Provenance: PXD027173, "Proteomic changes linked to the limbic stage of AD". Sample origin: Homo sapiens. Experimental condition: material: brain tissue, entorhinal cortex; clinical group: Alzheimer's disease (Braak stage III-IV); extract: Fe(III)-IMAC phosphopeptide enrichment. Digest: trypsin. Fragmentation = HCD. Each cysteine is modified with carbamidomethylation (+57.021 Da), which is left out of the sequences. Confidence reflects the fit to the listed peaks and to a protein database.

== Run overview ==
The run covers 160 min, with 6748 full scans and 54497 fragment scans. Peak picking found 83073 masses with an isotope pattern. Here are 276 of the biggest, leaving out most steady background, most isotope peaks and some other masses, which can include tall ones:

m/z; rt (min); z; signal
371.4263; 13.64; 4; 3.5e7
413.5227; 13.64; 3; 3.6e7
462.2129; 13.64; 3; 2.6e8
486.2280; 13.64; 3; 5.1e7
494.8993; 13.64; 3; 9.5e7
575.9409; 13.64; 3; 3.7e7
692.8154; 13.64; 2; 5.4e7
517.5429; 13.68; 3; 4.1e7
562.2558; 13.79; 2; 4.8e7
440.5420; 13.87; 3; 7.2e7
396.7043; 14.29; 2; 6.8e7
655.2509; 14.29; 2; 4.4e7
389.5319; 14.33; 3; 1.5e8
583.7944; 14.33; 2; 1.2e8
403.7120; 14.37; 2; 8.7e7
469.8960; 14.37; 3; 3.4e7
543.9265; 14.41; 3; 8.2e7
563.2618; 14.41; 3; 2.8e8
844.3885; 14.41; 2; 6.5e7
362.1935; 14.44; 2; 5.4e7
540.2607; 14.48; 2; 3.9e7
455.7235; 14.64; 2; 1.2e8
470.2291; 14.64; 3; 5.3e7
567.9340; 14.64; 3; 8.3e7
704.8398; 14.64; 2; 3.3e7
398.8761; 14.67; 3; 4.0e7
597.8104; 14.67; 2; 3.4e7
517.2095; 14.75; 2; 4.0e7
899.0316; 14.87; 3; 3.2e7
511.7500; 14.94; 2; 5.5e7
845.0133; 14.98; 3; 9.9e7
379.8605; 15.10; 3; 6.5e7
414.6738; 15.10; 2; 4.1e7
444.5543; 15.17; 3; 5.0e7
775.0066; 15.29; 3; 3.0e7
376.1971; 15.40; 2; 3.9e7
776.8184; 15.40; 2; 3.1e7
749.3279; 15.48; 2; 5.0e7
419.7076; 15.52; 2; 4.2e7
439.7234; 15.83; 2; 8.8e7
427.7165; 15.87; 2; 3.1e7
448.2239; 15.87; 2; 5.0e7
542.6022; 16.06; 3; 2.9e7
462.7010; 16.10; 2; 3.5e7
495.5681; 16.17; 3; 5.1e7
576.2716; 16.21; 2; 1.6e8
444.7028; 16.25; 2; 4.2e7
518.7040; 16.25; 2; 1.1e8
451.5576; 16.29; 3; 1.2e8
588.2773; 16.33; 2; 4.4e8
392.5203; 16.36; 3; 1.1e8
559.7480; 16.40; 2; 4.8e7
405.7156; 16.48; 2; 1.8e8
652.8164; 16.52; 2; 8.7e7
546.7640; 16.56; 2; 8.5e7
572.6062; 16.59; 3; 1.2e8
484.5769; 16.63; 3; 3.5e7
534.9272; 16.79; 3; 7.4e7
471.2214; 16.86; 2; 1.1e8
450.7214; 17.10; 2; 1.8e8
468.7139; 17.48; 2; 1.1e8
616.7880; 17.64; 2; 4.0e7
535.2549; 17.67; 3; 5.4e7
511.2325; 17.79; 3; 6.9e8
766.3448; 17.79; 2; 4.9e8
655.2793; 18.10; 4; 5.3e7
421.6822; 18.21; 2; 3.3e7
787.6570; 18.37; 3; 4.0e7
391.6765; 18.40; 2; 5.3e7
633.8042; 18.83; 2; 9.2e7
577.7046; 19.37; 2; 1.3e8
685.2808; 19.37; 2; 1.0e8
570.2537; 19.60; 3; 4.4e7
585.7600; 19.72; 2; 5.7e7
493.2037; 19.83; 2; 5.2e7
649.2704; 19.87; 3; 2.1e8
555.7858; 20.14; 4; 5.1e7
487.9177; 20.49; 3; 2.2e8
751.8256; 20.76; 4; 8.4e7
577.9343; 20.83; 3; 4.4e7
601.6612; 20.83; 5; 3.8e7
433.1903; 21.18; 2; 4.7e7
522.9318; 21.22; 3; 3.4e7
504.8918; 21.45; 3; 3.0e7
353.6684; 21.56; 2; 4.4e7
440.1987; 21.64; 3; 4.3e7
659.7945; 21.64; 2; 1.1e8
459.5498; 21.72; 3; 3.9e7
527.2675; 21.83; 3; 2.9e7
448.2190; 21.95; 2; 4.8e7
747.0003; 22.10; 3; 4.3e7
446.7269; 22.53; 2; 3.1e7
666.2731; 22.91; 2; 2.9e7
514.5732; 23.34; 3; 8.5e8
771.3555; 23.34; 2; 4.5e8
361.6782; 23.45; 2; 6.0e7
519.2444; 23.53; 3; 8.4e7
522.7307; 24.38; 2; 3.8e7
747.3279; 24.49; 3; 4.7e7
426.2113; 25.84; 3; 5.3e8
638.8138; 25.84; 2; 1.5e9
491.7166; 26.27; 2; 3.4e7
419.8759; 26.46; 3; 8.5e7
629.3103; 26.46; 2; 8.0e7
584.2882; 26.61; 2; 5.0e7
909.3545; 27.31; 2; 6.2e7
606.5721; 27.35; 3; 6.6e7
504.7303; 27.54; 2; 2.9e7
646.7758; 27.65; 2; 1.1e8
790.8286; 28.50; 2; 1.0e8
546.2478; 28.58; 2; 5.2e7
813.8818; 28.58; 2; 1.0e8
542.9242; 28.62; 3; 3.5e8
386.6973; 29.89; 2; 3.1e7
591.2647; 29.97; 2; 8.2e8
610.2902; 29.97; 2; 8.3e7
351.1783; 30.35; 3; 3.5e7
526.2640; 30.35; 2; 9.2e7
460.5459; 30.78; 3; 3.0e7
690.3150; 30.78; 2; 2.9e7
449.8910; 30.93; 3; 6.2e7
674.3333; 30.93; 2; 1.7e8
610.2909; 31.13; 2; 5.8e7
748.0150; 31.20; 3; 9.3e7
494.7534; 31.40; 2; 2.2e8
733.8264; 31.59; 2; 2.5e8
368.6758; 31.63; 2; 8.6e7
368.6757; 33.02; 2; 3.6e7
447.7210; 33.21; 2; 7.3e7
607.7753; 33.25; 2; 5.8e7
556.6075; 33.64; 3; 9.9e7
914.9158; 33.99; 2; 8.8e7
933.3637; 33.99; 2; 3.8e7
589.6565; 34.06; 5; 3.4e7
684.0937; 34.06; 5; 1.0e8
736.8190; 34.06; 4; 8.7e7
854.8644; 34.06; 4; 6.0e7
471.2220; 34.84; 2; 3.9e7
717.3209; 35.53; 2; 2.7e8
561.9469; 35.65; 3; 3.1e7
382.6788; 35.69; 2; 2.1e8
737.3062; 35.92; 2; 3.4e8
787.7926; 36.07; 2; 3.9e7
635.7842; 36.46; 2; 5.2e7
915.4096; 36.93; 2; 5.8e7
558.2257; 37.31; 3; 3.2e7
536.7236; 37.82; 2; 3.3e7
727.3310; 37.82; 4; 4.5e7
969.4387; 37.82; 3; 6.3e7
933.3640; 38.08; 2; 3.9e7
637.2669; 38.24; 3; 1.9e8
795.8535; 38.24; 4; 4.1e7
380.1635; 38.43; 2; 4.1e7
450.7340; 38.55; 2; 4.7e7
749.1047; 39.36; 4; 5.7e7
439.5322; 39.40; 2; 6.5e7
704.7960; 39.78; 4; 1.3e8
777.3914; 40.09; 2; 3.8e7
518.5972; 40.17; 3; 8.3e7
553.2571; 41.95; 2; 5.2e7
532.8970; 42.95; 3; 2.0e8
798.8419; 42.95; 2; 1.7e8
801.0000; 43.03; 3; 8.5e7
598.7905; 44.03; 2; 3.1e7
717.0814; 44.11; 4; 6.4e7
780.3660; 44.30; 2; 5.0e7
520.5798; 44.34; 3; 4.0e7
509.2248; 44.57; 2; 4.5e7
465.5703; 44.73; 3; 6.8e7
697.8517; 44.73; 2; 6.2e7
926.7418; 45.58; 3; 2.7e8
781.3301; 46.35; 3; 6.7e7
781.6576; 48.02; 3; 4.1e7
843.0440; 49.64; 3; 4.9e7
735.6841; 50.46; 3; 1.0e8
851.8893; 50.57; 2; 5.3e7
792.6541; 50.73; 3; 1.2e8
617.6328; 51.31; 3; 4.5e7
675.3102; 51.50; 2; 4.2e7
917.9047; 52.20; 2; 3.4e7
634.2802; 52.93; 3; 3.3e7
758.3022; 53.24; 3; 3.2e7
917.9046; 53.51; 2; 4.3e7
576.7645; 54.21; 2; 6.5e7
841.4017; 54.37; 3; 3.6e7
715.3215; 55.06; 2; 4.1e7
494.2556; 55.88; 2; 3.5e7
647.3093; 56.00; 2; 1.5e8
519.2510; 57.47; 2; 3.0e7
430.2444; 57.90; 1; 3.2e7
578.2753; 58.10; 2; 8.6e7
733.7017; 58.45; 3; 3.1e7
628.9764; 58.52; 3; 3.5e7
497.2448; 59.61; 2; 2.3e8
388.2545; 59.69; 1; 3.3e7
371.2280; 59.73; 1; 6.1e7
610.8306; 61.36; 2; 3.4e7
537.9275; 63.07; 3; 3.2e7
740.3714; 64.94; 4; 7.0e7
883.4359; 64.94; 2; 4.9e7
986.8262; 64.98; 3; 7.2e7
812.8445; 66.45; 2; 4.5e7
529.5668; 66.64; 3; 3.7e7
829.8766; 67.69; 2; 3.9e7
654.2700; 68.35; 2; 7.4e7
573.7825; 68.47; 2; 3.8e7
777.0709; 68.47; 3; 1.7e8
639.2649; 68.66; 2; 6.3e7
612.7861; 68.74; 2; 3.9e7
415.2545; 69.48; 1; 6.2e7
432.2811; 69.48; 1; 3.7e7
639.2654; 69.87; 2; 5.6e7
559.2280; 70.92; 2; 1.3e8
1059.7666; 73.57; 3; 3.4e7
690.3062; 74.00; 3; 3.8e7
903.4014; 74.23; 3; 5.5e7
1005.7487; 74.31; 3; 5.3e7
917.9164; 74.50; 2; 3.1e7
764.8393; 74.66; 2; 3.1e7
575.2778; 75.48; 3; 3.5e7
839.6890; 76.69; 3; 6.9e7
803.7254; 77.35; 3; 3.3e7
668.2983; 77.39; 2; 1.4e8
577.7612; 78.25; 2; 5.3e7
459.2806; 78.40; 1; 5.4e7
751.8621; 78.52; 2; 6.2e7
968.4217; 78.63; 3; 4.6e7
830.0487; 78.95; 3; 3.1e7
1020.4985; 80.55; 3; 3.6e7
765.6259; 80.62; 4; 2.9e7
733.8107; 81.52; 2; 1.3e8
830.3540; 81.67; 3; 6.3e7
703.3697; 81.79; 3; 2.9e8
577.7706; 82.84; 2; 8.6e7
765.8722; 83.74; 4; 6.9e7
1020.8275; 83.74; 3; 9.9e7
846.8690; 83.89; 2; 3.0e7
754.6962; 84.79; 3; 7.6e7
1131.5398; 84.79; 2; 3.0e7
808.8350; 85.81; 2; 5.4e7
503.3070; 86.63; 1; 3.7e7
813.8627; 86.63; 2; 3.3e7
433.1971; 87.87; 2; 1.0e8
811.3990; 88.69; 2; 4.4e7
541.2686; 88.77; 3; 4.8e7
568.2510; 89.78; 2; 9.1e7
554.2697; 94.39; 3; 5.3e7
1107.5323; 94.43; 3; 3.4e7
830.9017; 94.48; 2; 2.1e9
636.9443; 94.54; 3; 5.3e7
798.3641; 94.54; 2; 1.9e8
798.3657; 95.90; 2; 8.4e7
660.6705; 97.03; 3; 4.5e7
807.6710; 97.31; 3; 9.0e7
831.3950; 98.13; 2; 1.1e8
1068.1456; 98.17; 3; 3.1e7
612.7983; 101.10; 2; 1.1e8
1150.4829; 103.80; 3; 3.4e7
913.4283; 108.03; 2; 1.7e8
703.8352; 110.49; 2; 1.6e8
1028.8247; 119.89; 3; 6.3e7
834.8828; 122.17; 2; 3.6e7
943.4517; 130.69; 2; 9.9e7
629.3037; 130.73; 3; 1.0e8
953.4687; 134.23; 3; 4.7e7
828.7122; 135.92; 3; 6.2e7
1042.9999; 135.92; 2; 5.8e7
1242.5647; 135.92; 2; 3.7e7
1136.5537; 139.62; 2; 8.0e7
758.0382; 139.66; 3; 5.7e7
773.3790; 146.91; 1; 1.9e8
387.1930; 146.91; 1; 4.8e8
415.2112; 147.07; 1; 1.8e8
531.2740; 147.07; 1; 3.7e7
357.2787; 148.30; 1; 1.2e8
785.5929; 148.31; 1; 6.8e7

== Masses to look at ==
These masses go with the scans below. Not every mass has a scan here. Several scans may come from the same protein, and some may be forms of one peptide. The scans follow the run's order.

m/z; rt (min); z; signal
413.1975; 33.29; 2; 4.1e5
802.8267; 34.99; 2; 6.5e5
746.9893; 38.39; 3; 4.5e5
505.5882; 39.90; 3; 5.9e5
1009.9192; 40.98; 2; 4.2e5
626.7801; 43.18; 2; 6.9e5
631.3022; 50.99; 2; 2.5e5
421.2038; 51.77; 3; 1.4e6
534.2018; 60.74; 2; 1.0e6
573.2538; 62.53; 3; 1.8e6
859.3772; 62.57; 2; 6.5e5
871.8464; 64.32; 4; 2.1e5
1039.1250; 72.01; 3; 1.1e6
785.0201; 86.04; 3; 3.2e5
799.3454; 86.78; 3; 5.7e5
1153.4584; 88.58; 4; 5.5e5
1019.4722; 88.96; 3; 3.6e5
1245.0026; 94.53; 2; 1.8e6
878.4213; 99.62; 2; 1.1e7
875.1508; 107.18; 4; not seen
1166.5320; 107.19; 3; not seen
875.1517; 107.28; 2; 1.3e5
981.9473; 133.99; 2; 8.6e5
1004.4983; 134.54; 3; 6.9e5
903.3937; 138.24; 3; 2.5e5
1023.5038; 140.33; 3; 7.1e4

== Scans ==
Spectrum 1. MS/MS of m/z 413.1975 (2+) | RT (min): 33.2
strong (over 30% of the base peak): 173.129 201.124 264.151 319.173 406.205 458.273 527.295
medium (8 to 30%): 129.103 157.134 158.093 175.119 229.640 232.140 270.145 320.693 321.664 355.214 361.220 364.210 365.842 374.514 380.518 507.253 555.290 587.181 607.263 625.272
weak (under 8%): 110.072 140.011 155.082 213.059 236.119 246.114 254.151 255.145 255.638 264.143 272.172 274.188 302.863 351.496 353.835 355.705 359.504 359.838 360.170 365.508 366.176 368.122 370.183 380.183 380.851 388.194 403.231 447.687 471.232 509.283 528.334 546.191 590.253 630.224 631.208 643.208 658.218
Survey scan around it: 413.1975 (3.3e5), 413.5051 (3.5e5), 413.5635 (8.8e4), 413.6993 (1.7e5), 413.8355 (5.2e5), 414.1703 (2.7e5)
Peak identities:
  175.119 y(1)+
  274.188 y(2)+
  361.220 y(3)+
  458.273 y(4)+
  229.640 y(4)++
  625.272 y(5)+
  201.124 b(2)+
  368.122 b(3)+
  158.093 y(1)-NH3+
  527.295 y(5)-H3PO4+
  607.263 y(5)-H2O+
  264.151 y(5)-H3PO4++
  320.693 y(6)-H3PO4++
  270.145 b(3)-H3PO4+
  173.129 a(2)+
  364.210 precursor-H3PO4++
Sequence: SLS[Phospho]PSVR
Confidence: 99%
Source protein: Rho guanine nucleotide exchange factor 17 (ARHGEF17, Q96PE2)

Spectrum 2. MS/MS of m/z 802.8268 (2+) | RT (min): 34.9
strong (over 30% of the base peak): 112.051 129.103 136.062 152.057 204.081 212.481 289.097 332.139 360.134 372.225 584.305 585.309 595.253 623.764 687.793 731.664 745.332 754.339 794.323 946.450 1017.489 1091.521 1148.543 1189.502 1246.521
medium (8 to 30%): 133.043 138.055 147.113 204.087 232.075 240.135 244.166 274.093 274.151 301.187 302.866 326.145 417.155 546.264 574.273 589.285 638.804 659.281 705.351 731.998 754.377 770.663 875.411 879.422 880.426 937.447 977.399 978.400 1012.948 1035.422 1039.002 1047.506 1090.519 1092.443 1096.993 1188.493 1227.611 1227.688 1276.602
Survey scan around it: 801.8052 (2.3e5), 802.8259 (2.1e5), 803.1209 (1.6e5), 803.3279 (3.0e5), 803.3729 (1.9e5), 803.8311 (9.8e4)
Peak identities:
  147.113 y(1)+
  244.166 y(2)+
  301.187 y(3)+
  372.225 y(4)+
  584.305 y(6)+
  977.399 y(9)+
  1188.493 y(12)+
  232.075 b(2)+
  289.097 b(3)+
  360.134 b(4)+
  417.155 b(5)+
  129.103 y(1)-H2O+
  879.422 y(9)-H3PO4+
  1090.519 y(12)-H3PO4+
  574.273 y(13)-H3PO4++
  133.043 a(1)+
  204.081 a(2)+
  332.139 a(4)+
  978.400 y(9)+ iso1
Sequence: CAGAGPGGPES[Phospho]PDAGPK
Confidence: 99%
Source protein: Metabotropic glutamate receptor 5 (GRM5, P41594)

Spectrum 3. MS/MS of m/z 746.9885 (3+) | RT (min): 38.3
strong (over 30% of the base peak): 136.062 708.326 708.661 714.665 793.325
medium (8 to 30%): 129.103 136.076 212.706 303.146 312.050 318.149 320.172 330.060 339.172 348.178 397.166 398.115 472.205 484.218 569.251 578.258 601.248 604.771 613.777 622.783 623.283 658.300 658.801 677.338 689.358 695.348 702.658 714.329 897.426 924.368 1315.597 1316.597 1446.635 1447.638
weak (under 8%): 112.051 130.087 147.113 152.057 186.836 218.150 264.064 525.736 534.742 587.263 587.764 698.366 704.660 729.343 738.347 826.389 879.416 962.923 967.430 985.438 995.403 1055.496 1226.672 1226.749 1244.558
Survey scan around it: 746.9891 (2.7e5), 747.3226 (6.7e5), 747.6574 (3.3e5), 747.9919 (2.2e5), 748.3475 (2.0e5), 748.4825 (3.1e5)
Peak identities:
  147.113 y(1)+
  218.150 y(2)+
  793.325 y(7)+
  397.166 y(7)++
  924.368 y(8)+
  995.403 y(9)+
  320.172 b(2)+
  985.438 b(9)+
  587.263 b(11)++
  1244.558 b(12)+
  622.783 b(12)++
  1315.597 b(13)+
  658.300 b(13)++
  1446.635 b(14)+
  129.103 y(1)-H2O+
  130.087 y(1)-NH3+
  695.348 y(7)-H3PO4+
  348.178 y(7)-H3PO4++
  826.389 y(8)-H3PO4+
  897.426 y(9)-H3PO4+
  1055.496 y(11)-H3PO4+
  303.146 b(2)-NH3+
  967.430 b(9)-H2O+
  484.218 b(9)-H2O++
  534.742 b(10)-H2O++
  578.258 b(11)-H2O++
  613.777 b(12)-H2O++
  714.329 precursor-H3PO4+++
  136.076 Y immonium
  587.764 b(11)++ iso1
  623.283 b(12)++ iso1
  658.801 b(13)++ iso1
  1316.597 b(13)+ iso1
  1447.638 b(14)+ iso1
Sequence: YRPGYSSSSTSAAMPHS[Phospho]SSAK
Confidence: 40%
Runners-up: YRPGYSSSSTSAAMPHSS[Phospho]SAK [25%]; YRPGYSSSSTSAAMPHSSS[Phospho]AK [20%]
Source protein: Palmitoyltransferase ZDHHC5 (ZDHHC5, Q9C0B5)

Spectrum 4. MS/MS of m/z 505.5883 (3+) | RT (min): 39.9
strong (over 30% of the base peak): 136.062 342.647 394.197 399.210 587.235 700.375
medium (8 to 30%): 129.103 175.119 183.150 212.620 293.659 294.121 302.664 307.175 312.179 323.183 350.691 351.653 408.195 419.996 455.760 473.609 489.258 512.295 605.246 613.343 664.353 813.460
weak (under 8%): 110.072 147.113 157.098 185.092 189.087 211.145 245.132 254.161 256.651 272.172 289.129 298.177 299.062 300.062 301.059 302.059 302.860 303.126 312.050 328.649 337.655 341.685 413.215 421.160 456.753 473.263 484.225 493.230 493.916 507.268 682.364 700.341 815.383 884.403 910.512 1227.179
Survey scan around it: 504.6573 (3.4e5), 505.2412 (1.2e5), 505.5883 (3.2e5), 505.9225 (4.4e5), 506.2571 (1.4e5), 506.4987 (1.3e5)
Peak identities:
  175.119 y(1)+
  312.179 y(2)+
  399.210 y(3)+
  512.295 y(4)+
  256.651 y(4)++
  613.343 y(5)+
  307.175 y(5)++
  700.375 y(6)+
  350.691 y(6)++
  813.460 y(7)+
  910.512 y(8)+
  455.760 y(8)++
  254.161 b(2)+
  421.160 b(3)+
  605.246 b(5)+
  303.126 b(5)++
  351.653 b(6)++
  815.383 b(7)+
  408.195 b(7)++
  682.364 y(6)-H2O+
  341.685 y(6)-H2O++
  700.341 y(12)-H2O++
  323.183 b(3)-H3PO4+
  507.268 b(5)-H3PO4+
  587.235 b(5)-H2O+
  294.121 b(5)-H2O++
  302.664 b(6)-H3PO4++
  342.647 b(6)-H2O++
  884.403 b(8)-H2O+
  493.230 b(9)-H2O++
  157.098 int. PS-CO
  183.150 int. PI-CO
  185.092 int. PS
  189.087 int. ST
  211.145 int. PI
  298.177 int. SPI
  110.072 H immonium
Sequence: PRS[Phospho]PSPISTLSHR
Confidence: 99%
Source protein: Metabotropic glutamate receptor 5 (GRM5, P41594)

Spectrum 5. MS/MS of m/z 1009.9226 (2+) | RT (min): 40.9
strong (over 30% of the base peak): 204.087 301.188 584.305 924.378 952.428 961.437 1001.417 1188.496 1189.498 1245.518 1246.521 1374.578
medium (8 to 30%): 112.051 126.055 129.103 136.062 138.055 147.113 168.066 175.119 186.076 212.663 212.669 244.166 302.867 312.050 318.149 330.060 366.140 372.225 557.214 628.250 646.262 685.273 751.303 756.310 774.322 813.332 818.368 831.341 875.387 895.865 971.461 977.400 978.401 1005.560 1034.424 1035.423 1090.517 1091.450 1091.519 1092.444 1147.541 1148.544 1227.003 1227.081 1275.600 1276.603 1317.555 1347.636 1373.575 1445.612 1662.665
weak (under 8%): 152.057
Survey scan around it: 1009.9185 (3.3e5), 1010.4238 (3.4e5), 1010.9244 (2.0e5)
Against scan 2, the neutral mass is about 414.19 Da heavier. Shared peaks include scan 2's y(1)+, y(2)+, y(3)+, y(4)+, y(6)+, y(9)+ and y(12)+. Shifted by that mass: that scan's b(2)+ to 646.262 (b(8)+ here), b(4)+ to 774.322 (b(10)+ here), b(5)+ to 831.341 (b(11)+ here).
Peak identities:
  147.113 y(1)+
  244.166 y(2)+
  301.188 y(3)+
  372.225 y(4)+
  584.305 y(6)+
  751.303 y(7)+
  977.400 y(9)+
  1034.424 y(10)+
  1091.450 y(11)+
  1188.496 y(12)+
  1245.518 y(13)+
  1373.575 y(15)+
  646.262 b(8)+
  774.322 b(10)+
  831.341 b(11)+
  129.103 y(1)-H2O+
  1090.517 y(12)-H3PO4+
  1147.541 y(13)-H3PO4+
  1275.600 y(15)-H3PO4+
  557.214 b(7)-H2O+
  628.250 b(8)-H2O+
  685.273 b(9)-H2O+
  756.310 b(10)-H2O+
  813.332 b(11)-H2O+
  978.401 y(9)+ iso1
  1148.544 y(13)-H3PO4+ iso1
  1189.498 y(12)+ iso1
  1246.521 y(13)+ iso1
Sequence: ATGGAGCAGAGPGGPES[Phospho]PDAGPK
Confidence: 99%
Source protein: Metabotropic glutamate receptor 5 (GRM5, P41594)

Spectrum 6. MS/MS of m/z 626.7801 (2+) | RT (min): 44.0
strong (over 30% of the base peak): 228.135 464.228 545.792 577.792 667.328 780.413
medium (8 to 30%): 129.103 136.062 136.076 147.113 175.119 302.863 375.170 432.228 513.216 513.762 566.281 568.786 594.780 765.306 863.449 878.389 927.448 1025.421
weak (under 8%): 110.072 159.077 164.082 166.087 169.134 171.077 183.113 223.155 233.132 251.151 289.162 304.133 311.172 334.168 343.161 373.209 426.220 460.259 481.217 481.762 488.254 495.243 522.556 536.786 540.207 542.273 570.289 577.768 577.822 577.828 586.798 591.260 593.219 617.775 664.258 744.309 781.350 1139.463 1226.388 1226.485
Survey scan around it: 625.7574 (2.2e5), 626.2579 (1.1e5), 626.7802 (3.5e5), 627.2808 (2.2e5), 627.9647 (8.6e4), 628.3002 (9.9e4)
Peak identities:
  147.113 y(1)+
  373.209 y(3)+
  540.207 y(4)+
  781.350 y(6)+
  1025.421 y(8)+
  513.216 y(8)++
  1139.463 y(9)+
  228.135 b(2)+
  343.161 b(3)+
  129.103 y(1)-H2O+
  570.289 y(5)-H3PO4+
  927.448 y(8)-H3PO4+
  464.228 y(8)-H3PO4++
  577.792 precursor-H3PO4++
  617.775 precursor-H2O++
Sequence: LNDELQS[Phospho]PEK
Confidence: 99%
Source protein: Ankyrin-3 (ANK3, Q12955)

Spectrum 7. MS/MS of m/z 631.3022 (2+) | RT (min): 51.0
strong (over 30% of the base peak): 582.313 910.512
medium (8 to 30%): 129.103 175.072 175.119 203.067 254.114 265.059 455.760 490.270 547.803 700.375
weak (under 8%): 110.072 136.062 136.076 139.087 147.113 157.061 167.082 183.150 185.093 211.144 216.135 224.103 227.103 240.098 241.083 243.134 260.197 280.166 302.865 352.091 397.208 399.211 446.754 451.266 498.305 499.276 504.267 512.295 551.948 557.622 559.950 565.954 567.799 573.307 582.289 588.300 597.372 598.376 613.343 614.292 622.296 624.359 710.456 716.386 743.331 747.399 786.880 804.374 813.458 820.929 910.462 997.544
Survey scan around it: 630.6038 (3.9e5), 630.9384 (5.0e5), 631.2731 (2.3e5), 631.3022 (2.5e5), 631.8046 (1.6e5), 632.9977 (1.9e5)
Against scan 4, this peptide measures about 253.15 Da lighter. Recurring here: that scan's y(1)+, y(3)+, y(4)+, y(5)+, y(6)+, y(7)+, y(8)+ and y(8)++. Shifted by that mass: scan 4's b(5)+ to 352.091 (b(3)+ here).
Peak identities:
  175.119 y(1)+
  399.211 y(3)+
  512.295 y(4)+
  613.343 y(5)+
  700.375 y(6)+
  813.458 y(7)+
  910.512 y(8)+
  455.760 y(8)++
  997.544 y(9)+
  499.276 y(9)++
  547.803 y(10)++
  265.059 b(2)+
  352.091 b(3)+
  446.754 y(8)-H2O++
  490.270 y(9)-H2O++
  167.082 b(2)-H3PO4+
  254.114 b(3)-H3PO4+
  582.313 precursor-H3PO4++
  622.296 precursor-H2O++
  183.150 int. PI-CO
  185.093 int. PS
  211.144 int. PI
  110.072 H immonium
Sequence: S[Phospho]PSPISTLSHR
Confidence: 99%
Source protein: Metabotropic glutamate receptor 5 (GRM5, P41594)

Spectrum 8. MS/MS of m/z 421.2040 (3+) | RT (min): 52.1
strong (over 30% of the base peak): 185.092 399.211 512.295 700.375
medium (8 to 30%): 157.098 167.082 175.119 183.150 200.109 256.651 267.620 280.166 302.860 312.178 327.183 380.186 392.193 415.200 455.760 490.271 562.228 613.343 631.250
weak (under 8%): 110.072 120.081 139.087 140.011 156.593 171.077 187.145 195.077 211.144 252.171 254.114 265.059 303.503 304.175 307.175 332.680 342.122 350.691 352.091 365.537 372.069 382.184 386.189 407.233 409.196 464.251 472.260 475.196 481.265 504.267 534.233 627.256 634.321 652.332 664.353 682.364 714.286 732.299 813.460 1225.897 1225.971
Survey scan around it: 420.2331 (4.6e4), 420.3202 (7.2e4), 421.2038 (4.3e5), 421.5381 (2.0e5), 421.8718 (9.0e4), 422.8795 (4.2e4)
Same neutral mass as scan 7, in a different charge state. A modification may sit on another residue here, which would move the fragments between the two sites. Recurring here: that scan's b(3)+, y(1)+, y(3)+, y(4)+, y(5)+, y(6)+, y(7)+ and y(8)++.
Peak identities:
  175.119 y(1)+
  312.178 y(2)+
  156.593 y(2)++
  399.211 y(3)+
  200.109 y(3)++
  512.295 y(4)+
  256.651 y(4)++
  613.343 y(5)+
  307.175 y(5)++
  700.375 y(6)+
  350.691 y(6)++
  813.460 y(7)+
  407.233 y(7)++
  455.760 y(8)++
  304.175 y(8)+++
  392.193 y(10)+++
  185.092 b(2)+
  352.091 b(3)+
  562.228 b(5)+
  382.184 y(3)-NH3+
  682.364 y(6)-H2O+
  490.271 y(9)-H3PO4++
  167.082 b(2)-H2O+
  254.114 b(3)-H3PO4+
  464.251 b(5)-H3PO4+
  631.250 b(6)-H2O+
  652.332 b(7)-H3PO4+
  732.299 b(7)-H2O+
  157.098 a(2)+
  534.233 a(5)+
  415.200 precursor-H2O+++
  183.150 int. PI-CO
  211.144 int. PI
  265.059 int. PS[Phospho]
  475.196 int. PS[Phospho]PI
  110.072 H immonium
Sequence: SPS[Phospho]PISTLSHR
Confidence: 75%
Runners-up: S[Phospho]PSPISTLSHR [25%]
Source protein: Metabotropic glutamate receptor 5 (GRM5, P41594)

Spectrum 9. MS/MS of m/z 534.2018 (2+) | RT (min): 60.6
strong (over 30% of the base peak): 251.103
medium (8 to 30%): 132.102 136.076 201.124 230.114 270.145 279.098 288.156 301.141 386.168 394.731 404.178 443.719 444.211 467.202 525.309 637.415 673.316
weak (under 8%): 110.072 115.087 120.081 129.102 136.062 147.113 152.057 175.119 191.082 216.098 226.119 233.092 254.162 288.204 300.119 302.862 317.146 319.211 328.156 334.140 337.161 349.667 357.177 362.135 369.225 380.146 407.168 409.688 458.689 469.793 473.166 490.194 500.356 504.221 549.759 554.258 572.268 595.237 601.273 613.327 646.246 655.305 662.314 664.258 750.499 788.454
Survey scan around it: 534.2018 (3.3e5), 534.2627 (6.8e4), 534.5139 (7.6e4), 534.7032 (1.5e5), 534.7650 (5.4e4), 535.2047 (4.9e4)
Peak identities:
  132.102 y(1)+
  473.166 y(4)+
  279.098 b(2)+
  380.146 b(3)+
  595.237 b(5)+
  201.124 y(2)-H3PO4+
  288.156 y(3)-H3PO4+
  362.135 b(3)-H2O+
  490.194 b(4)-H2O+
  664.258 b(6)-H2O+
  251.103 a(2)+
  317.146 int. TQS
  404.178 int. TQSS
  136.076 Y immonium
Sequence: DYTQSSSS[Phospho]L
Confidence: 50%
Runners-up: DYTQSSS[Phospho]SL [35%]; DYTQSS[Phospho]SSL [15%]
Source protein: Metabotropic glutamate receptor 5 (GRM5, P41594)

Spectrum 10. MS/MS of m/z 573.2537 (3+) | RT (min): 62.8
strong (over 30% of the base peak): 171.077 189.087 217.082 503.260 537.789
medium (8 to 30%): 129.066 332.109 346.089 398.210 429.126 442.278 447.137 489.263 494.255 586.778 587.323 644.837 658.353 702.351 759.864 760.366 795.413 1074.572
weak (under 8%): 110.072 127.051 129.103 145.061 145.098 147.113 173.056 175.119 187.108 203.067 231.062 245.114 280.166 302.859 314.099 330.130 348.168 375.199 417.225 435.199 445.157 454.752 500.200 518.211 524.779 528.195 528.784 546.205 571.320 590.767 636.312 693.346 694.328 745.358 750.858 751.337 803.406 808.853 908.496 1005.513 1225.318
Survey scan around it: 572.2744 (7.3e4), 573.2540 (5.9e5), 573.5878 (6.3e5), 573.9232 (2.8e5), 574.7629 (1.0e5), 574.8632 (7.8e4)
Peak identities:
  175.119 y(1)+
  442.278 y(4)+
  571.320 y(5)+
  658.353 y(6)+
  795.413 y(7)+
  398.210 y(7)++
  908.496 y(8)+
  454.752 y(8)++
  586.778 y(10)++
  636.312 y(11)++
  751.337 y(13)++
  808.853 y(14)++
  217.082 b(2)+
  332.109 b(3)+
  447.137 b(4)+
  546.205 b(5)+
  489.263 y(9)-H3PO4++
  1074.572 y(10)-H3PO4+
  537.789 y(10)-H3PO4++
  587.323 y(11)-H3PO4++
  644.837 y(12)-H3PO4++
  702.351 y(13)-H3PO4++
  759.864 y(14)-H3PO4++
  314.099 b(3)-H2O+
  429.126 b(4)-H2O+
  528.195 b(5)-H2O+
  189.087 a(2)+
  518.211 a(5)+
  203.067 int. DD-CO
  231.062 int. DD
  330.130 int. DDV
  346.089 int. DDD
  445.157 int. DDDV
  110.072 H immonium
  760.366 y(14)-H3PO4++ iso1
Sequence: TDDDVPS[Phospho]LHSEPVAR
Confidence: 99%
Source protein: Metabotropic glutamate receptor 5 (GRM5, P41594)

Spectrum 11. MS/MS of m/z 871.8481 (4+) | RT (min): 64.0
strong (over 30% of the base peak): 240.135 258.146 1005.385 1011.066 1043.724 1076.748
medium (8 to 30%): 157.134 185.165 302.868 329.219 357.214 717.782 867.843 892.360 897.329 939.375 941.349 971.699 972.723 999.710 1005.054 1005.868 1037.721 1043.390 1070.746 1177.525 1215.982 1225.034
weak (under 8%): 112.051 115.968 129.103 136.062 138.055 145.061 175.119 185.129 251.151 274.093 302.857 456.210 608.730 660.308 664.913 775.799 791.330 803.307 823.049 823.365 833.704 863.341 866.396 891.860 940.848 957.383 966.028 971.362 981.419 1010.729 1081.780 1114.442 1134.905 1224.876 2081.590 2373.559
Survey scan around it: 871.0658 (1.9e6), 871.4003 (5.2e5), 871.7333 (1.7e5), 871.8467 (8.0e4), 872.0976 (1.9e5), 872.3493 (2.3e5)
Peak identities:
  175.119 y(1)+
  660.308 y(5)+
  608.730 y(9)++
  717.782 y(11)++
  897.329 y(14)++
  940.848 y(15)++
  971.362 y(23)+++
  1005.054 y(24)+++
  1043.390 y(25)+++
  145.061 b(2)+
  258.146 b(3)+
  357.214 b(4)+
  981.419 y(8)-H3PO4+
  891.860 y(15)-H3PO4++
  240.135 b(3)-H2O+
  329.219 a(4)+
  892.360 y(15)-H3PO4++ iso1
  941.349 y(15)++ iso1
  971.699 y(23)+++ iso1
  1005.385 y(24)+++ iso1
Sequence: GSIVDTEEEKEEEESDEDFAHHS[Phospho]DNEQNR
Confidence: 90%
Source protein: WASH complex subunit 2A (WASHC2A, Q641Q2)

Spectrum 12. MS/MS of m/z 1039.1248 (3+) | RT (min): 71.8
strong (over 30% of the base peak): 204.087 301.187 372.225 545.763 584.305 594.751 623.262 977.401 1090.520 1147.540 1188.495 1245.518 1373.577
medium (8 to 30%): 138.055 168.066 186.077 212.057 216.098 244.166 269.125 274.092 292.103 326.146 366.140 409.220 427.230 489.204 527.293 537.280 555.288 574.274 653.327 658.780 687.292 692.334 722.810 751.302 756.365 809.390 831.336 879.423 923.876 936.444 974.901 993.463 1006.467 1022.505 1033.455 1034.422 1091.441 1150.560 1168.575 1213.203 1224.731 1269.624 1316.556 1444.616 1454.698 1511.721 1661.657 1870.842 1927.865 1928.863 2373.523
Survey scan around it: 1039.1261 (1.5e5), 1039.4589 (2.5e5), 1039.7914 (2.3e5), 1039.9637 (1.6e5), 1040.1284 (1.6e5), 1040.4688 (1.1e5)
Against scan 5, this peptide measures about 1096.52 Da heavier. The peaks in common include that scan's y(6)+, y(7)+, y(9)+, y(10)+, y(11)+, y(12)+, y(13)+ and y(15)+. Moved by the same mass: that scan's b(10)+ to 1870.842 (b(26)+ here), b(11)+ to 1927.865 (b(27)+ here).
Peak identities:
  244.166 y(2)+
  301.187 y(3)+
  372.225 y(4)+
  584.305 y(6)+
  751.302 y(7)+
  977.401 y(9)+
  489.204 y(9)++
  1034.422 y(10)+
  1091.441 y(11)+
  1188.495 y(12)+
  594.751 y(12)++
  1245.518 y(13)+
  623.262 y(13)++
  1316.556 y(14)+
  658.780 y(14)++
  1373.577 y(15)+
  687.292 y(15)++
  1444.616 y(16)+
  722.810 y(16)++
  1661.657 y(18)+
  831.336 y(18)++
  923.876 y(21)++
  427.230 b(6)+
  555.288 b(8)+
  756.365 b(11)+
  1168.575 b(17)+
  1269.624 b(18)+
  1454.698 b(21)+
  1511.721 b(22)+
  1870.842 b(26)+
  1927.865 b(27)+
  653.327 y(7)-H3PO4+
  879.423 y(9)-H3PO4+
  936.444 y(10)-H3PO4+
  993.463 y(11)-H3PO4+
  1090.520 y(12)-H3PO4+
  545.763 y(12)-H3PO4++
  1147.540 y(13)-H3PO4+
  574.274 y(13)-H3PO4++
  409.220 b(6)-H2O+
  537.280 b(8)-H2O+
  809.390 b(12)-H2O+
  1022.505 b(15)-H2O+
  1150.560 b(17)-H2O+
  527.293 a(8)+
  1006.467 precursor-H3PO4+++
  1033.455 precursor-NH3+++
  216.098 int. GSA
  269.125 int. GPGG
  1928.863 b(27)+ iso1
Sequence: GLGAGAGAGGSAGGVGATGGAGCAGAGPGGPES[Phospho]PDAGPK
Confidence: 99%
Source protein: Metabotropic glutamate receptor 5 (GRM5, P41594)

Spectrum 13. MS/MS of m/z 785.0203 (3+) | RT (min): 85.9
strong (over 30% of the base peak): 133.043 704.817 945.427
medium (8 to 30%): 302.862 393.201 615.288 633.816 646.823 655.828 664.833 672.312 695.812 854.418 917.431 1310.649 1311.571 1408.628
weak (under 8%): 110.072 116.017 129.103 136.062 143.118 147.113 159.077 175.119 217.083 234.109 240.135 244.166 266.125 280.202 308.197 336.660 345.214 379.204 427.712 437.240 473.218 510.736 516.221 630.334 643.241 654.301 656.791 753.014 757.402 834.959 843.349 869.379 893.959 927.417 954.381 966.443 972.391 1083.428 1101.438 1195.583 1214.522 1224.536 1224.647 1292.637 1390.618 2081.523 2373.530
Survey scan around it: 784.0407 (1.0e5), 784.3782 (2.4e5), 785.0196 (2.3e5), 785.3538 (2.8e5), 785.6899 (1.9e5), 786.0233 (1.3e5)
Peak identities:
  147.113 y(1)+
  345.214 y(3)+
  843.349 y(7)+
  972.391 y(8)+
  1101.438 y(9)+
  1214.522 y(10)+
  1311.571 y(11)+
  1408.628 y(12)+
  704.817 y(12)++
  266.125 b(2)+
  516.221 b(4)+
  615.288 b(5)+
  672.312 b(6)+
  336.660 b(6)++
  393.201 b(7)++
  945.427 b(8)+
  473.218 b(8)++
  129.103 y(1)-H2O+
  954.381 y(8)-H2O+
  1083.428 y(9)-H2O+
  1310.649 y(12)-H3PO4+
  1390.618 y(12)-H2O+
  655.828 y(12)-H3PO4++
  695.812 y(12)-H2O++
  654.301 b(6)-H2O+
  927.417 b(8)-H2O+
  917.431 a(8)+
  308.197 int. PPL
  437.240 int. PPLE
  110.072 H immonium
  133.043 C(cam) immonium
Sequence: HQSYVGLCPPLEETETS[Phospho]PTK
Confidence: 80%
Runners-up: HQSYVGLCPPLEETET[Phospho]SPTK [15%]
Source protein: Ankyrin-3 (ANK3, Q12955)

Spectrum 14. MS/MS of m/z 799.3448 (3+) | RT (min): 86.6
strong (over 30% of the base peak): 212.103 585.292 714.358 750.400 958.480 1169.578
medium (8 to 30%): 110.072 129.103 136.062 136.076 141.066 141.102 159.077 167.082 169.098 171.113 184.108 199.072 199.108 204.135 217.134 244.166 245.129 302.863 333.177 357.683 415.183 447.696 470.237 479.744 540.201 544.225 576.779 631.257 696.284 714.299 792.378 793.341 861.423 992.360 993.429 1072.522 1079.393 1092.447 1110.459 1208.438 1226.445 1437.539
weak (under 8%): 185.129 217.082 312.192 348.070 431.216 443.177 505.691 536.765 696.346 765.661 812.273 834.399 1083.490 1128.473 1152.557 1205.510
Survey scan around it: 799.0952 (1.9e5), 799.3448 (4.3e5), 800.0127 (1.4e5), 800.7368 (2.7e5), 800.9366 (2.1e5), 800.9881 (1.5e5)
Peak identities:
  204.135 y(2)+
  333.177 y(3)+
  470.237 y(4)+
  714.358 y(6)+
  357.683 y(6)++
  861.423 y(7)+
  431.216 y(7)++
  958.480 y(8)+
  479.744 y(8)++
  1072.522 y(9)+
  536.765 y(9)++
  1169.578 y(10)+
  585.292 y(10)++
  792.378 y(14)++
  199.108 b(2)+
  415.183 b(4)+
  544.225 b(5)+
  631.257 b(6)+
  812.273 b(7)+
  1226.445 b(11)+
  1437.539 b(13)+
  129.103 y(1)-H2O+
  696.346 y(6)-H2O+
  1152.557 y(10)-NH3+
  576.779 y(10)-NH3++
  714.299 b(7)-H3PO4+
  992.360 b(9)-H2O+
  1079.393 b(10)-H2O+
  1128.473 b(11)-H3PO4+
  1208.438 b(11)-H2O+
  171.113 a(2)+
  793.341 precursor-NH3+++
  184.108 int. PN-CO
  199.072 int. TD-H2O
  212.103 int. PN
  217.082 int. TD
  217.134 int. PF-CO
  245.129 int. PF
  443.177 int. PTDE
  110.072 H immonium
Sequence: TPTDEST[Phospho]PTSEPNPFPFHEGK isolated at M+1
Confidence: 85%
Runners-up: TPTDES[Phospho]TPTSEPNPFPFHEGK isolated at M+1 [10%]
Source protein: Ankyrin-3 (ANK3, Q12955)

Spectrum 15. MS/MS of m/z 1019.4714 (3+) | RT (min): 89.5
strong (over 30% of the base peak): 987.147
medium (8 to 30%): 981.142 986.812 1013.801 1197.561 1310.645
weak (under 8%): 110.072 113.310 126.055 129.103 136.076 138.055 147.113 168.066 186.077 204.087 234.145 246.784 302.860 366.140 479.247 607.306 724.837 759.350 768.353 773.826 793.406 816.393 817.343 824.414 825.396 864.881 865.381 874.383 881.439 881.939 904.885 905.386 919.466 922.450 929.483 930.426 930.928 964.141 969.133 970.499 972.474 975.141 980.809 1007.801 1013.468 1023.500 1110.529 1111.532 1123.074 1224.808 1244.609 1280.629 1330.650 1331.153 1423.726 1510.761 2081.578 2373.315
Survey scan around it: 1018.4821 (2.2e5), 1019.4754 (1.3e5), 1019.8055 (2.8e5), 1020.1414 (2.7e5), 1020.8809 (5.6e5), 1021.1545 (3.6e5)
Peak identities:
  147.113 y(1)+
  234.145 y(2)+
  479.247 y(5)+
  607.306 y(6)+
  793.406 y(8)+
  922.450 y(9)+
  1023.500 y(10)+
  1110.529 y(11)+
  1197.561 y(12)+
  1310.645 y(13)+
  1423.726 y(14)+
  1510.761 y(15)+
  824.414 y(16)++
  929.483 y(18)++
  1244.609 y(23)++
  1330.650 y(25)++
  773.826 b(13)++
  817.343 b(14)++
  930.426 b(16)++
  129.103 y(1)-H2O+
  724.837 b(13)-H3PO4++
  768.353 b(14)-H3PO4++
  864.881 b(15)-H2O++
  881.439 b(16)-H3PO4++
  986.812 precursor-H3PO4+++
  1013.468 precursor-H2O+++
  1013.801 precursor-NH3+++
  110.072 H immonium
  865.381 b(15)-H2O++ iso1
  881.939 b(16)-H3PO4++ iso1
  930.928 b(16)++ iso1
  1111.532 y(11)+ iso1
Sequence: S[Phospho]TQTAEDKEEPLHSIISSTESVQGSTSK
Confidence: 85%
Runners-up: ST[Phospho]QTAEDKEEPLHSIISSTESVQGSTSK [15%]
Source protein: Heat shock protein 75 kDa, mitochondrial (TRAP1, Q12931)

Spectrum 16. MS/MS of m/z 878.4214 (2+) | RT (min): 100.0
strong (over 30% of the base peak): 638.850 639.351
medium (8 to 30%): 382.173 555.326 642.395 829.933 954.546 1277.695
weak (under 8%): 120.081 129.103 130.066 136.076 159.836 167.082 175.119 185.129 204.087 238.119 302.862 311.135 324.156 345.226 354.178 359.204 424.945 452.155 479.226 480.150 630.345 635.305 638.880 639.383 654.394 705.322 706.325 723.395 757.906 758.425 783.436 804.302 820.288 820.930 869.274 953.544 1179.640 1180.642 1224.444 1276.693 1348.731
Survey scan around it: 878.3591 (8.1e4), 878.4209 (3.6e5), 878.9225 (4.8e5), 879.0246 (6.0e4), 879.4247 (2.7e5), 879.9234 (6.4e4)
Peak identities:
  175.119 y(1)+
  345.226 y(3)+
  642.395 y(6)+
  953.544 y(9)+
  1179.640 y(11)+
  1276.693 y(12)+
  638.850 y(12)++
  480.150 b(5)+
  311.135 b(4)-H3PO4+
  382.173 b(5)-H3PO4+
  479.226 b(6)-H3PO4+
  705.322 b(8)-H3PO4+
  452.155 a(5)+
  324.156 int. PPE
  635.305 int. PPEPVD
  954.546 y(9)+ iso1
Sequence: SGS[Phospho]PAPPEPVDPSLGLR
Confidence: 65%
Runners-up: S[Phospho]GSPAPPEPVDPSLGLR [25%]
Source protein: BAI1-associated protein 3 (BAIAP3, O94812)

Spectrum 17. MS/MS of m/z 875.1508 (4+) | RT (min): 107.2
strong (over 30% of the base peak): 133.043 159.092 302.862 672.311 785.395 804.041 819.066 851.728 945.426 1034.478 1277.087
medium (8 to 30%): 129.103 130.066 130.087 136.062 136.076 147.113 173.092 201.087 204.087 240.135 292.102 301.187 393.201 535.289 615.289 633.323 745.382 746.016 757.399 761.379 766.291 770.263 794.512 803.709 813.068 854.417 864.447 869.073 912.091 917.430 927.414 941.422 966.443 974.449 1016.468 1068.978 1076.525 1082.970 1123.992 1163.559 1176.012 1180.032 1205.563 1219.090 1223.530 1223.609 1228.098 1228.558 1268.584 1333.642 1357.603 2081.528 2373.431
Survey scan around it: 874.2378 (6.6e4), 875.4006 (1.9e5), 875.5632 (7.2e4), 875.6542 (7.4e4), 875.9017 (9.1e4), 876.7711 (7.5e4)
Peak identities:
  147.113 y(1)+
  301.187 y(3)+
  535.289 y(5)+
  864.447 y(8)+
  1076.525 y(10)+
  1163.559 y(11)+
  745.382 y(14)++
  1180.032 y(21)++
  1228.558 y(22)++
  1277.087 y(23)++
  851.728 y(23)+++
  615.289 b(5)+
  672.311 b(6)+
  785.395 b(7)+
  393.201 b(7)++
  945.426 b(8)+
  129.103 y(1)-H2O+
  130.087 y(1)-NH3+
  1228.098 y(23)-H3PO4++
  927.414 b(8)-H2O+
  1268.584 b(23)-H3PO4++
  757.399 a(7)+
  917.430 a(8)+
  133.043 C(cam) immonium
  136.076 Y immonium
Sequence: HQSYVGLCPPLEETETS[Phospho]PTKSPDSLEFSPGK
Confidence: 60%
Runners-up: HQSYVGLCPPLEETET[Phospho]SPTKSPDSLEFSPGK [15%]; HQSYVGLCPPLEET[Phospho]ETSPTKSPDSLEFSPGK [15%]
Source protein: Ankyrin-3 (ANK3, Q12955)

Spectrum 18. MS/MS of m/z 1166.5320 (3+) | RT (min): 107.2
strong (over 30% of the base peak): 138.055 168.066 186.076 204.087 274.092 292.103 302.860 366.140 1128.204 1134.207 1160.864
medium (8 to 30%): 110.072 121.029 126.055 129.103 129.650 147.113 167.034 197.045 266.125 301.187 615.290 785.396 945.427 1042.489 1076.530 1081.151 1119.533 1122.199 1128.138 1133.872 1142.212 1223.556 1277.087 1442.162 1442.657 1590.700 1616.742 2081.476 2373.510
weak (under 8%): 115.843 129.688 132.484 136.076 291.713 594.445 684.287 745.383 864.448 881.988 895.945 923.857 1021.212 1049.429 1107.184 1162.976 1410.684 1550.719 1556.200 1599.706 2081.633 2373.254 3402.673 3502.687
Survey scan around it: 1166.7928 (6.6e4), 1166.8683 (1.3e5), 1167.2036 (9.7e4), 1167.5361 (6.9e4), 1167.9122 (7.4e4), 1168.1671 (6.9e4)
Peak identities:
  147.113 y(1)+
  301.187 y(3)+
  864.448 y(8)+
  1076.530 y(10)+
  745.383 y(14)++
  1277.087 y(23)++
  1442.162 y(26)++
  1616.742 y(29)++
  266.125 b(2)+
  615.290 b(5)+
  785.396 b(7)+
  945.427 b(8)+
  1042.489 b(9)+
  129.103 y(1)-H2O+
  1590.700 b(28)-NH3++
  1133.872 precursor-H3PO4+++
  1160.864 precursor-NH3+++
  110.072 H immonium
  136.076 Y immonium
  1442.657 y(26)++ iso1
Sequence: HQSYVGLCPPLEETETS[Phospho]PTKSPDSLEFSPGK
Confidence: 50%
Runners-up: HQSYVGLCPPLEETET[Phospho]SPTKSPDSLEFSPGK [15%]; HQSYVGLCPPLEETETSPTKS[Phospho]PDSLEFSPGK [10%]; HQSYVGLCPPLEET[Phospho]ETSPTKSPDSLEFSPGK [10%]
Source protein: Ankyrin-3 (ANK3, Q12955)

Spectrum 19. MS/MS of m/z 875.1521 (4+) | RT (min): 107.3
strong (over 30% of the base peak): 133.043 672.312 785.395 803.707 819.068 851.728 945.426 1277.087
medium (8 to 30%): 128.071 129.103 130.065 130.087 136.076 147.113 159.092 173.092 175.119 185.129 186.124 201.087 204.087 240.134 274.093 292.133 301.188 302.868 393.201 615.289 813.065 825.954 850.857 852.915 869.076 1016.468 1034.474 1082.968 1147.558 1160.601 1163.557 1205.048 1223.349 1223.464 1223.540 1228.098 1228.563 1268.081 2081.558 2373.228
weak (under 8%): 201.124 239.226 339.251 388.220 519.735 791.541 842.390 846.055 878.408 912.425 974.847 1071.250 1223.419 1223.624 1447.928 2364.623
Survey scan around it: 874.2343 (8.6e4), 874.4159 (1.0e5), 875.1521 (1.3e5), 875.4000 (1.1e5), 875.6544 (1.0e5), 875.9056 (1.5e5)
Peak identities:
  147.113 y(1)+
  301.188 y(3)+
  388.220 y(4)+
  1163.557 y(11)+
  1228.563 y(22)++
  1277.087 y(23)++
  851.728 y(23)+++
  615.289 b(5)+
  672.312 b(6)+
  785.395 b(7)+
  393.201 b(7)++
  945.426 b(8)+
  129.103 y(1)-H2O+
  130.087 y(1)-NH3+
  186.124 y(2)-H2O+
  1228.098 y(23)-H3PO4++
  1268.081 y(23)-H2O++
  912.425 b(16)-H2O++
  201.124 int. SL
  133.043 C(cam) immonium
  136.076 Y immonium
Sequence: HQSYVGLCPPLEETETS[Phospho]PTKSPDSLEFSPGK
Confidence: 50%
Runners-up: HQSYVGLCPPLEETET[Phospho]SPTKSPDSLEFSPGK [15%]; HQSYVGLCPPLEET[Phospho]ETSPTKSPDSLEFSPGK [15%]
Source protein: Ankyrin-3 (ANK3, Q12955)

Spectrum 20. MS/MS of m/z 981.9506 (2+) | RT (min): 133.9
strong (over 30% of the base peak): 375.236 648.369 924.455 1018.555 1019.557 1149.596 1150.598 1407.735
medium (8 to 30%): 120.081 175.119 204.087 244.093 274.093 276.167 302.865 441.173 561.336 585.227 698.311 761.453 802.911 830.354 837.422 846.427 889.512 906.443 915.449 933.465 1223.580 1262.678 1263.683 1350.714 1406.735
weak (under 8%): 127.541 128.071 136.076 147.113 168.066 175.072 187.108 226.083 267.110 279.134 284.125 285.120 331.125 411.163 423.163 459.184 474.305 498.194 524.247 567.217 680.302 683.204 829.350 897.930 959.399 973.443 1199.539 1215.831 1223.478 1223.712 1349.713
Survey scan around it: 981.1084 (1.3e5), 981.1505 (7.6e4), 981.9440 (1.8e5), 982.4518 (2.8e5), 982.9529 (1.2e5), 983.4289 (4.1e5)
Peak identities:
  175.119 y(1)+
  276.167 y(2)+
  375.236 y(3)+
  474.305 y(4)+
  561.336 y(5)+
  648.369 y(6)+
  761.453 y(7)+
  889.512 y(8)+
  1018.555 y(9)+
  1149.596 y(10)+
  1262.678 y(11)+
  1349.713 y(12)+
  1406.735 y(13)+
  175.072 b(2)+
  244.093 b(3)-H2O+
  331.125 b(4)-H3PO4+
  459.184 b(5)-H3PO4+
  683.204 b(7)-H2O+
  973.443 precursor-NH3++
  1019.557 y(9)+ iso1
Sequence: SSSS[Phospho]QGSLMEQISSVVTR
Confidence: 55%
Runners-up: SSS[Phospho]SQGSLMEQISSVVTR [35%]
Source protein: Metabotropic glutamate receptor 5 (GRM5, P41594)

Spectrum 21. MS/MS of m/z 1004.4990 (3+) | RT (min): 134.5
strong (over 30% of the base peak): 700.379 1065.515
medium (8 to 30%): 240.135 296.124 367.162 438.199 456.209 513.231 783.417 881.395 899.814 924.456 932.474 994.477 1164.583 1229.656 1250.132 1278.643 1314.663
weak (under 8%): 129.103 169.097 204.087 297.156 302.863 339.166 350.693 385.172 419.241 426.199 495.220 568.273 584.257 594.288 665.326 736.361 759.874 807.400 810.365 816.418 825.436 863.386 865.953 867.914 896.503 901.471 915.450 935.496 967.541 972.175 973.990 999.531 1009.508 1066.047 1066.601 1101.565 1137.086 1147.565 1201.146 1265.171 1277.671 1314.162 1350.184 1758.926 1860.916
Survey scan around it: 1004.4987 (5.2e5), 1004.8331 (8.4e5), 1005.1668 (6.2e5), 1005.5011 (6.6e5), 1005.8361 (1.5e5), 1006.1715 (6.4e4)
Peak identities:
  419.241 y(3)+
  700.379 y(6)+
  350.693 y(6)++
  994.477 y(8)+
  1065.515 y(9)+
  1164.583 y(10)+
  1277.671 y(11)+
  1860.916 y(16)+
  1101.565 y(20)++
  1137.086 y(21)++
  1250.132 y(23)++
  1278.643 y(24)++
  1314.162 y(25)++
  932.474 y(27)+++
  385.172 b(4)+
  456.209 b(5)+
  513.231 b(6)+
  810.365 b(9)+
  881.395 b(10)+
  867.914 b(18)++
  924.456 b(19)++
  973.990 b(20)++
  1009.508 b(21)++
  1066.047 b(22)++
  783.417 y(7)-H3PO4+
  896.503 y(8)-H3PO4+
  967.541 y(9)-H3PO4+
  1066.601 y(10)-H3PO4+
  1147.565 y(10)-NH3+
  1201.146 y(23)-H3PO4++
  1229.656 y(24)-H3PO4++
  1265.171 y(25)-H3PO4++
  296.124 b(3)-H2O+
  367.162 b(4)-H2O+
  438.199 b(5)-H2O+
  495.220 b(6)-H2O+
  863.386 b(10)-H2O+
  915.450 b(19)-H2O++
  169.097 int. PA
  240.135 int. PAA
  297.156 int. PAAG
  584.257 int. PDLEE
  1314.663 y(25)++ iso1
Sequence: ESPAAGPEAAAAKPDLEELVALT[Phospho]PPSPFR
Confidence: 99%
Source protein: Metabotropic glutamate receptor 5 (GRM5, P41594)

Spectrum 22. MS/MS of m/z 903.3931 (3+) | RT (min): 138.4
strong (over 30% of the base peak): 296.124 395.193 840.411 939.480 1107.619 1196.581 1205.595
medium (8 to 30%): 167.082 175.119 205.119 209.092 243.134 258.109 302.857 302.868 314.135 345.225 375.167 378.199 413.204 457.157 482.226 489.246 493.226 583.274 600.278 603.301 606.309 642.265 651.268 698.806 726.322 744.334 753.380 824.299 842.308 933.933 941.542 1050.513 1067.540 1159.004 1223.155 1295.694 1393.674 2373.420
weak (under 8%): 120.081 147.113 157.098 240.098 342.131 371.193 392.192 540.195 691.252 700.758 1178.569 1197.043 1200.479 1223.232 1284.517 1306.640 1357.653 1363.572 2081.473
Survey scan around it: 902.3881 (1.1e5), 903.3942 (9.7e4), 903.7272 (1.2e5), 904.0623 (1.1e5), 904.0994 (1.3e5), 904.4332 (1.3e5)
Peak identities:
  147.113 y(1)+
  378.199 y(4)+
  493.226 y(5)+
  606.309 y(6)+
  753.380 y(7)+
  840.411 y(8)+
  939.480 y(9)+
  1067.540 y(10)+
  1196.581 y(11)+
  933.933 y(17)++
  209.092 b(2)+
  842.308 b(8)+
  1050.513 y(10)-NH3+
  1178.569 y(11)-H2O+
  1393.674 y(13)-NH3+
  375.167 b(4)-H3PO4+
  600.278 b(6)-H3PO4+
  744.334 b(8)-H3PO4+
  824.299 b(8)-H2O+
  1200.479 b(12)-H3PO4+
  240.098 int. EQ-H2O
  243.134 int. LE
  258.109 int. EQ
  296.124 int. SPE-H2O
  314.135 int. SPE
  342.131 int. PED
  371.193 int. LEQ
  457.157 int. PEDD
  120.081 F immonium
Sequence: [Gln->pyro-Glu]-QPPS[Phospho]PQGSPEDDTLEQVSFLDSSGK
Confidence: 95%
Source protein: Ankyrin-3 (ANK3, Q12955)

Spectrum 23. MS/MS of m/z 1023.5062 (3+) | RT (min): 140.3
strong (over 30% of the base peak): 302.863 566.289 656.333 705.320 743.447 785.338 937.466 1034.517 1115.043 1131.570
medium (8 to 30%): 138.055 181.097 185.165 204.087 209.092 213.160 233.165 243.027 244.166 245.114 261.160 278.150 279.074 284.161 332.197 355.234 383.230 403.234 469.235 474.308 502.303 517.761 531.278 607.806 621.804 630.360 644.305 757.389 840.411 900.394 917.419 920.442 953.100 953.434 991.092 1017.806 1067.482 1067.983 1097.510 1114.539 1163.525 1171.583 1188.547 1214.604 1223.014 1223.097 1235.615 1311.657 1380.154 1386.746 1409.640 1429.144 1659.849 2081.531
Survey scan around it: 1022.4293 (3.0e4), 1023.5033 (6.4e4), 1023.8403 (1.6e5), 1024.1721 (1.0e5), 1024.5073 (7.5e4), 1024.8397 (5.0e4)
Peak identities:
  531.278 y(5)+
  840.411 y(8)+
  937.466 y(9)+
  469.235 y(9)++
  1034.517 y(10)+
  517.761 y(10)++
  1131.570 y(11)+
  566.289 y(11)++
  1409.640 y(13)+
  705.320 y(13)++
  785.338 y(14)++
  1163.525 y(21)++
  261.160 b(2)+
  332.197 b(3)+
  403.234 b(4)+
  502.303 b(5)+
  630.360 b(6)+
  743.447 b(7)+
  1386.746 b(13)+
  1659.849 b(15)+
  920.442 y(9)-NH3+
  1114.539 y(11)-NH3+
  1214.604 y(12)-H3PO4+
  607.806 y(12)-H3PO4++
  1311.657 y(13)-H3PO4+
  656.333 y(13)-H3PO4++
  233.165 a(2)+
  474.308 a(5)+
  279.074 int. PT[Phospho]
  355.234 int. LAAV
  644.305 int. PDGFNL
Sequence: FLAAVQLPDGFNLLCPT[Phospho]PPPPPDTGPEK
Confidence: 98%
Source protein: Rho guanine nucleotide exchange factor 17 (ARHGEF17, Q96PE2)

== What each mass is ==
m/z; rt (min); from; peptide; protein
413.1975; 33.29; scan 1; SLS[Phospho]PSVR; ARHGEF17
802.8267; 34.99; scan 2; CAGAGPGGPES[Phospho]PDAGPK; GRM5
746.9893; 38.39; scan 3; YRPGYSSSSTSAAMPHS[Phospho]SSAK (site uncertain); ZDHHC5
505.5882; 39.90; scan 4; PRS[Phospho]PSPISTLSHR; GRM5
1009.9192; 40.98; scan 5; ATGGAGCAGAGPGGPES[Phospho]PDAGPK; GRM5
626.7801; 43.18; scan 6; LNDELQS[Phospho]PEK; ANK3
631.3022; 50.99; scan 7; S[Phospho]PSPISTLSHR; GRM5
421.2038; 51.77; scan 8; SPS[Phospho]PISTLSHR (site uncertain); GRM5
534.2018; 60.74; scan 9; DYTQSSSS[Phospho]L (site uncertain); GRM5
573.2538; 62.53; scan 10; TDDDVPS[Phospho]LHSEPVAR; GRM5
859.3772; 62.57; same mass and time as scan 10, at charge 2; TDDDVPS[Phospho]LHSEPVAR; GRM5
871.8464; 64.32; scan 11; GSIVDTEEEKEEEESDEDFAHHS[Phospho]DNEQNR; WASHC2A
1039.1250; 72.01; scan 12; GLGAGAGAGGSAGGVGATGGAGCAGAGPGGPES[Phospho]PDAGPK; GRM5
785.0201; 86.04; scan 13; HQSYVGLCPPLEETETS[Phospho]PTK (site uncertain); ANK3
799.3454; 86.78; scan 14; TPTDEST[Phospho]PTSEPNPFPFHEGK isolated at M+1 (site uncertain); ANK3
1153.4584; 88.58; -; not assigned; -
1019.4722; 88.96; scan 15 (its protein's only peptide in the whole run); S[Phospho]TQTAEDKEEPLHSIISSTESVQGSTSK (site uncertain); TRAP1 (rests on one peptide)
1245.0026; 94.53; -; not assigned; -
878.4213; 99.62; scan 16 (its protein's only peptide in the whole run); SGS[Phospho]PAPPEPVDPSLGLR (site uncertain); BAIAP3 (rests on one peptide)
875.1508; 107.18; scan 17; HQSYVGLCPPLEETETS[Phospho]PTKSPDSLEFSPGK (site uncertain); ANK3
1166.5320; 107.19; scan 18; HQSYVGLCPPLEETETS[Phospho]PTKSPDSLEFSPGK (site uncertain); ANK3
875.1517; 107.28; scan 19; HQSYVGLCPPLEETETS[Phospho]PTKSPDSLEFSPGK (site uncertain); ANK3
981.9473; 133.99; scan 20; SSSS[Phospho]QGSLMEQISSVVTR (site uncertain); GRM5
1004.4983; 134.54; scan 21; ESPAAGPEAAAAKPDLEELVALT[Phospho]PPSPFR; GRM5
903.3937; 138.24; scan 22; [Gln->pyro-Glu]-QPPS[Phospho]PQGSPEDDTLEQVSFLDSSGK; ANK3
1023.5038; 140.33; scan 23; FLAAVQLPDGFNLLCPT[Phospho]PPPPPDTGPEK; ARHGEF17

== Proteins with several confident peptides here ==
- Scans 1 and 23: 2 peptides of Rho guanine nucleotide exchange factor 17 (ARHGEF17, Q96PE2). These scans cover residues 77-83 and 1975-2002 of its 2063 residues.
- Scans 2, 4, 5, 7, 8, 9, 10, 12, 20 and 21: 9 peptides of Metabotropic glutamate receptor 5 (GRM5, P41594). These scans cover residues 960-998, 1016-1028, 1035-1067, 1142-1170 and 1204-1212 of its 1212 residues.
- Scans 6, 13, 14, 17, 18, 19 and 22: 5 peptides of Ankyrin-3 (ANK3, Q12955). These scans cover residues 2602-2611, 3028-3058, 3140-3164 and 3587-3607 of its 4377 residues.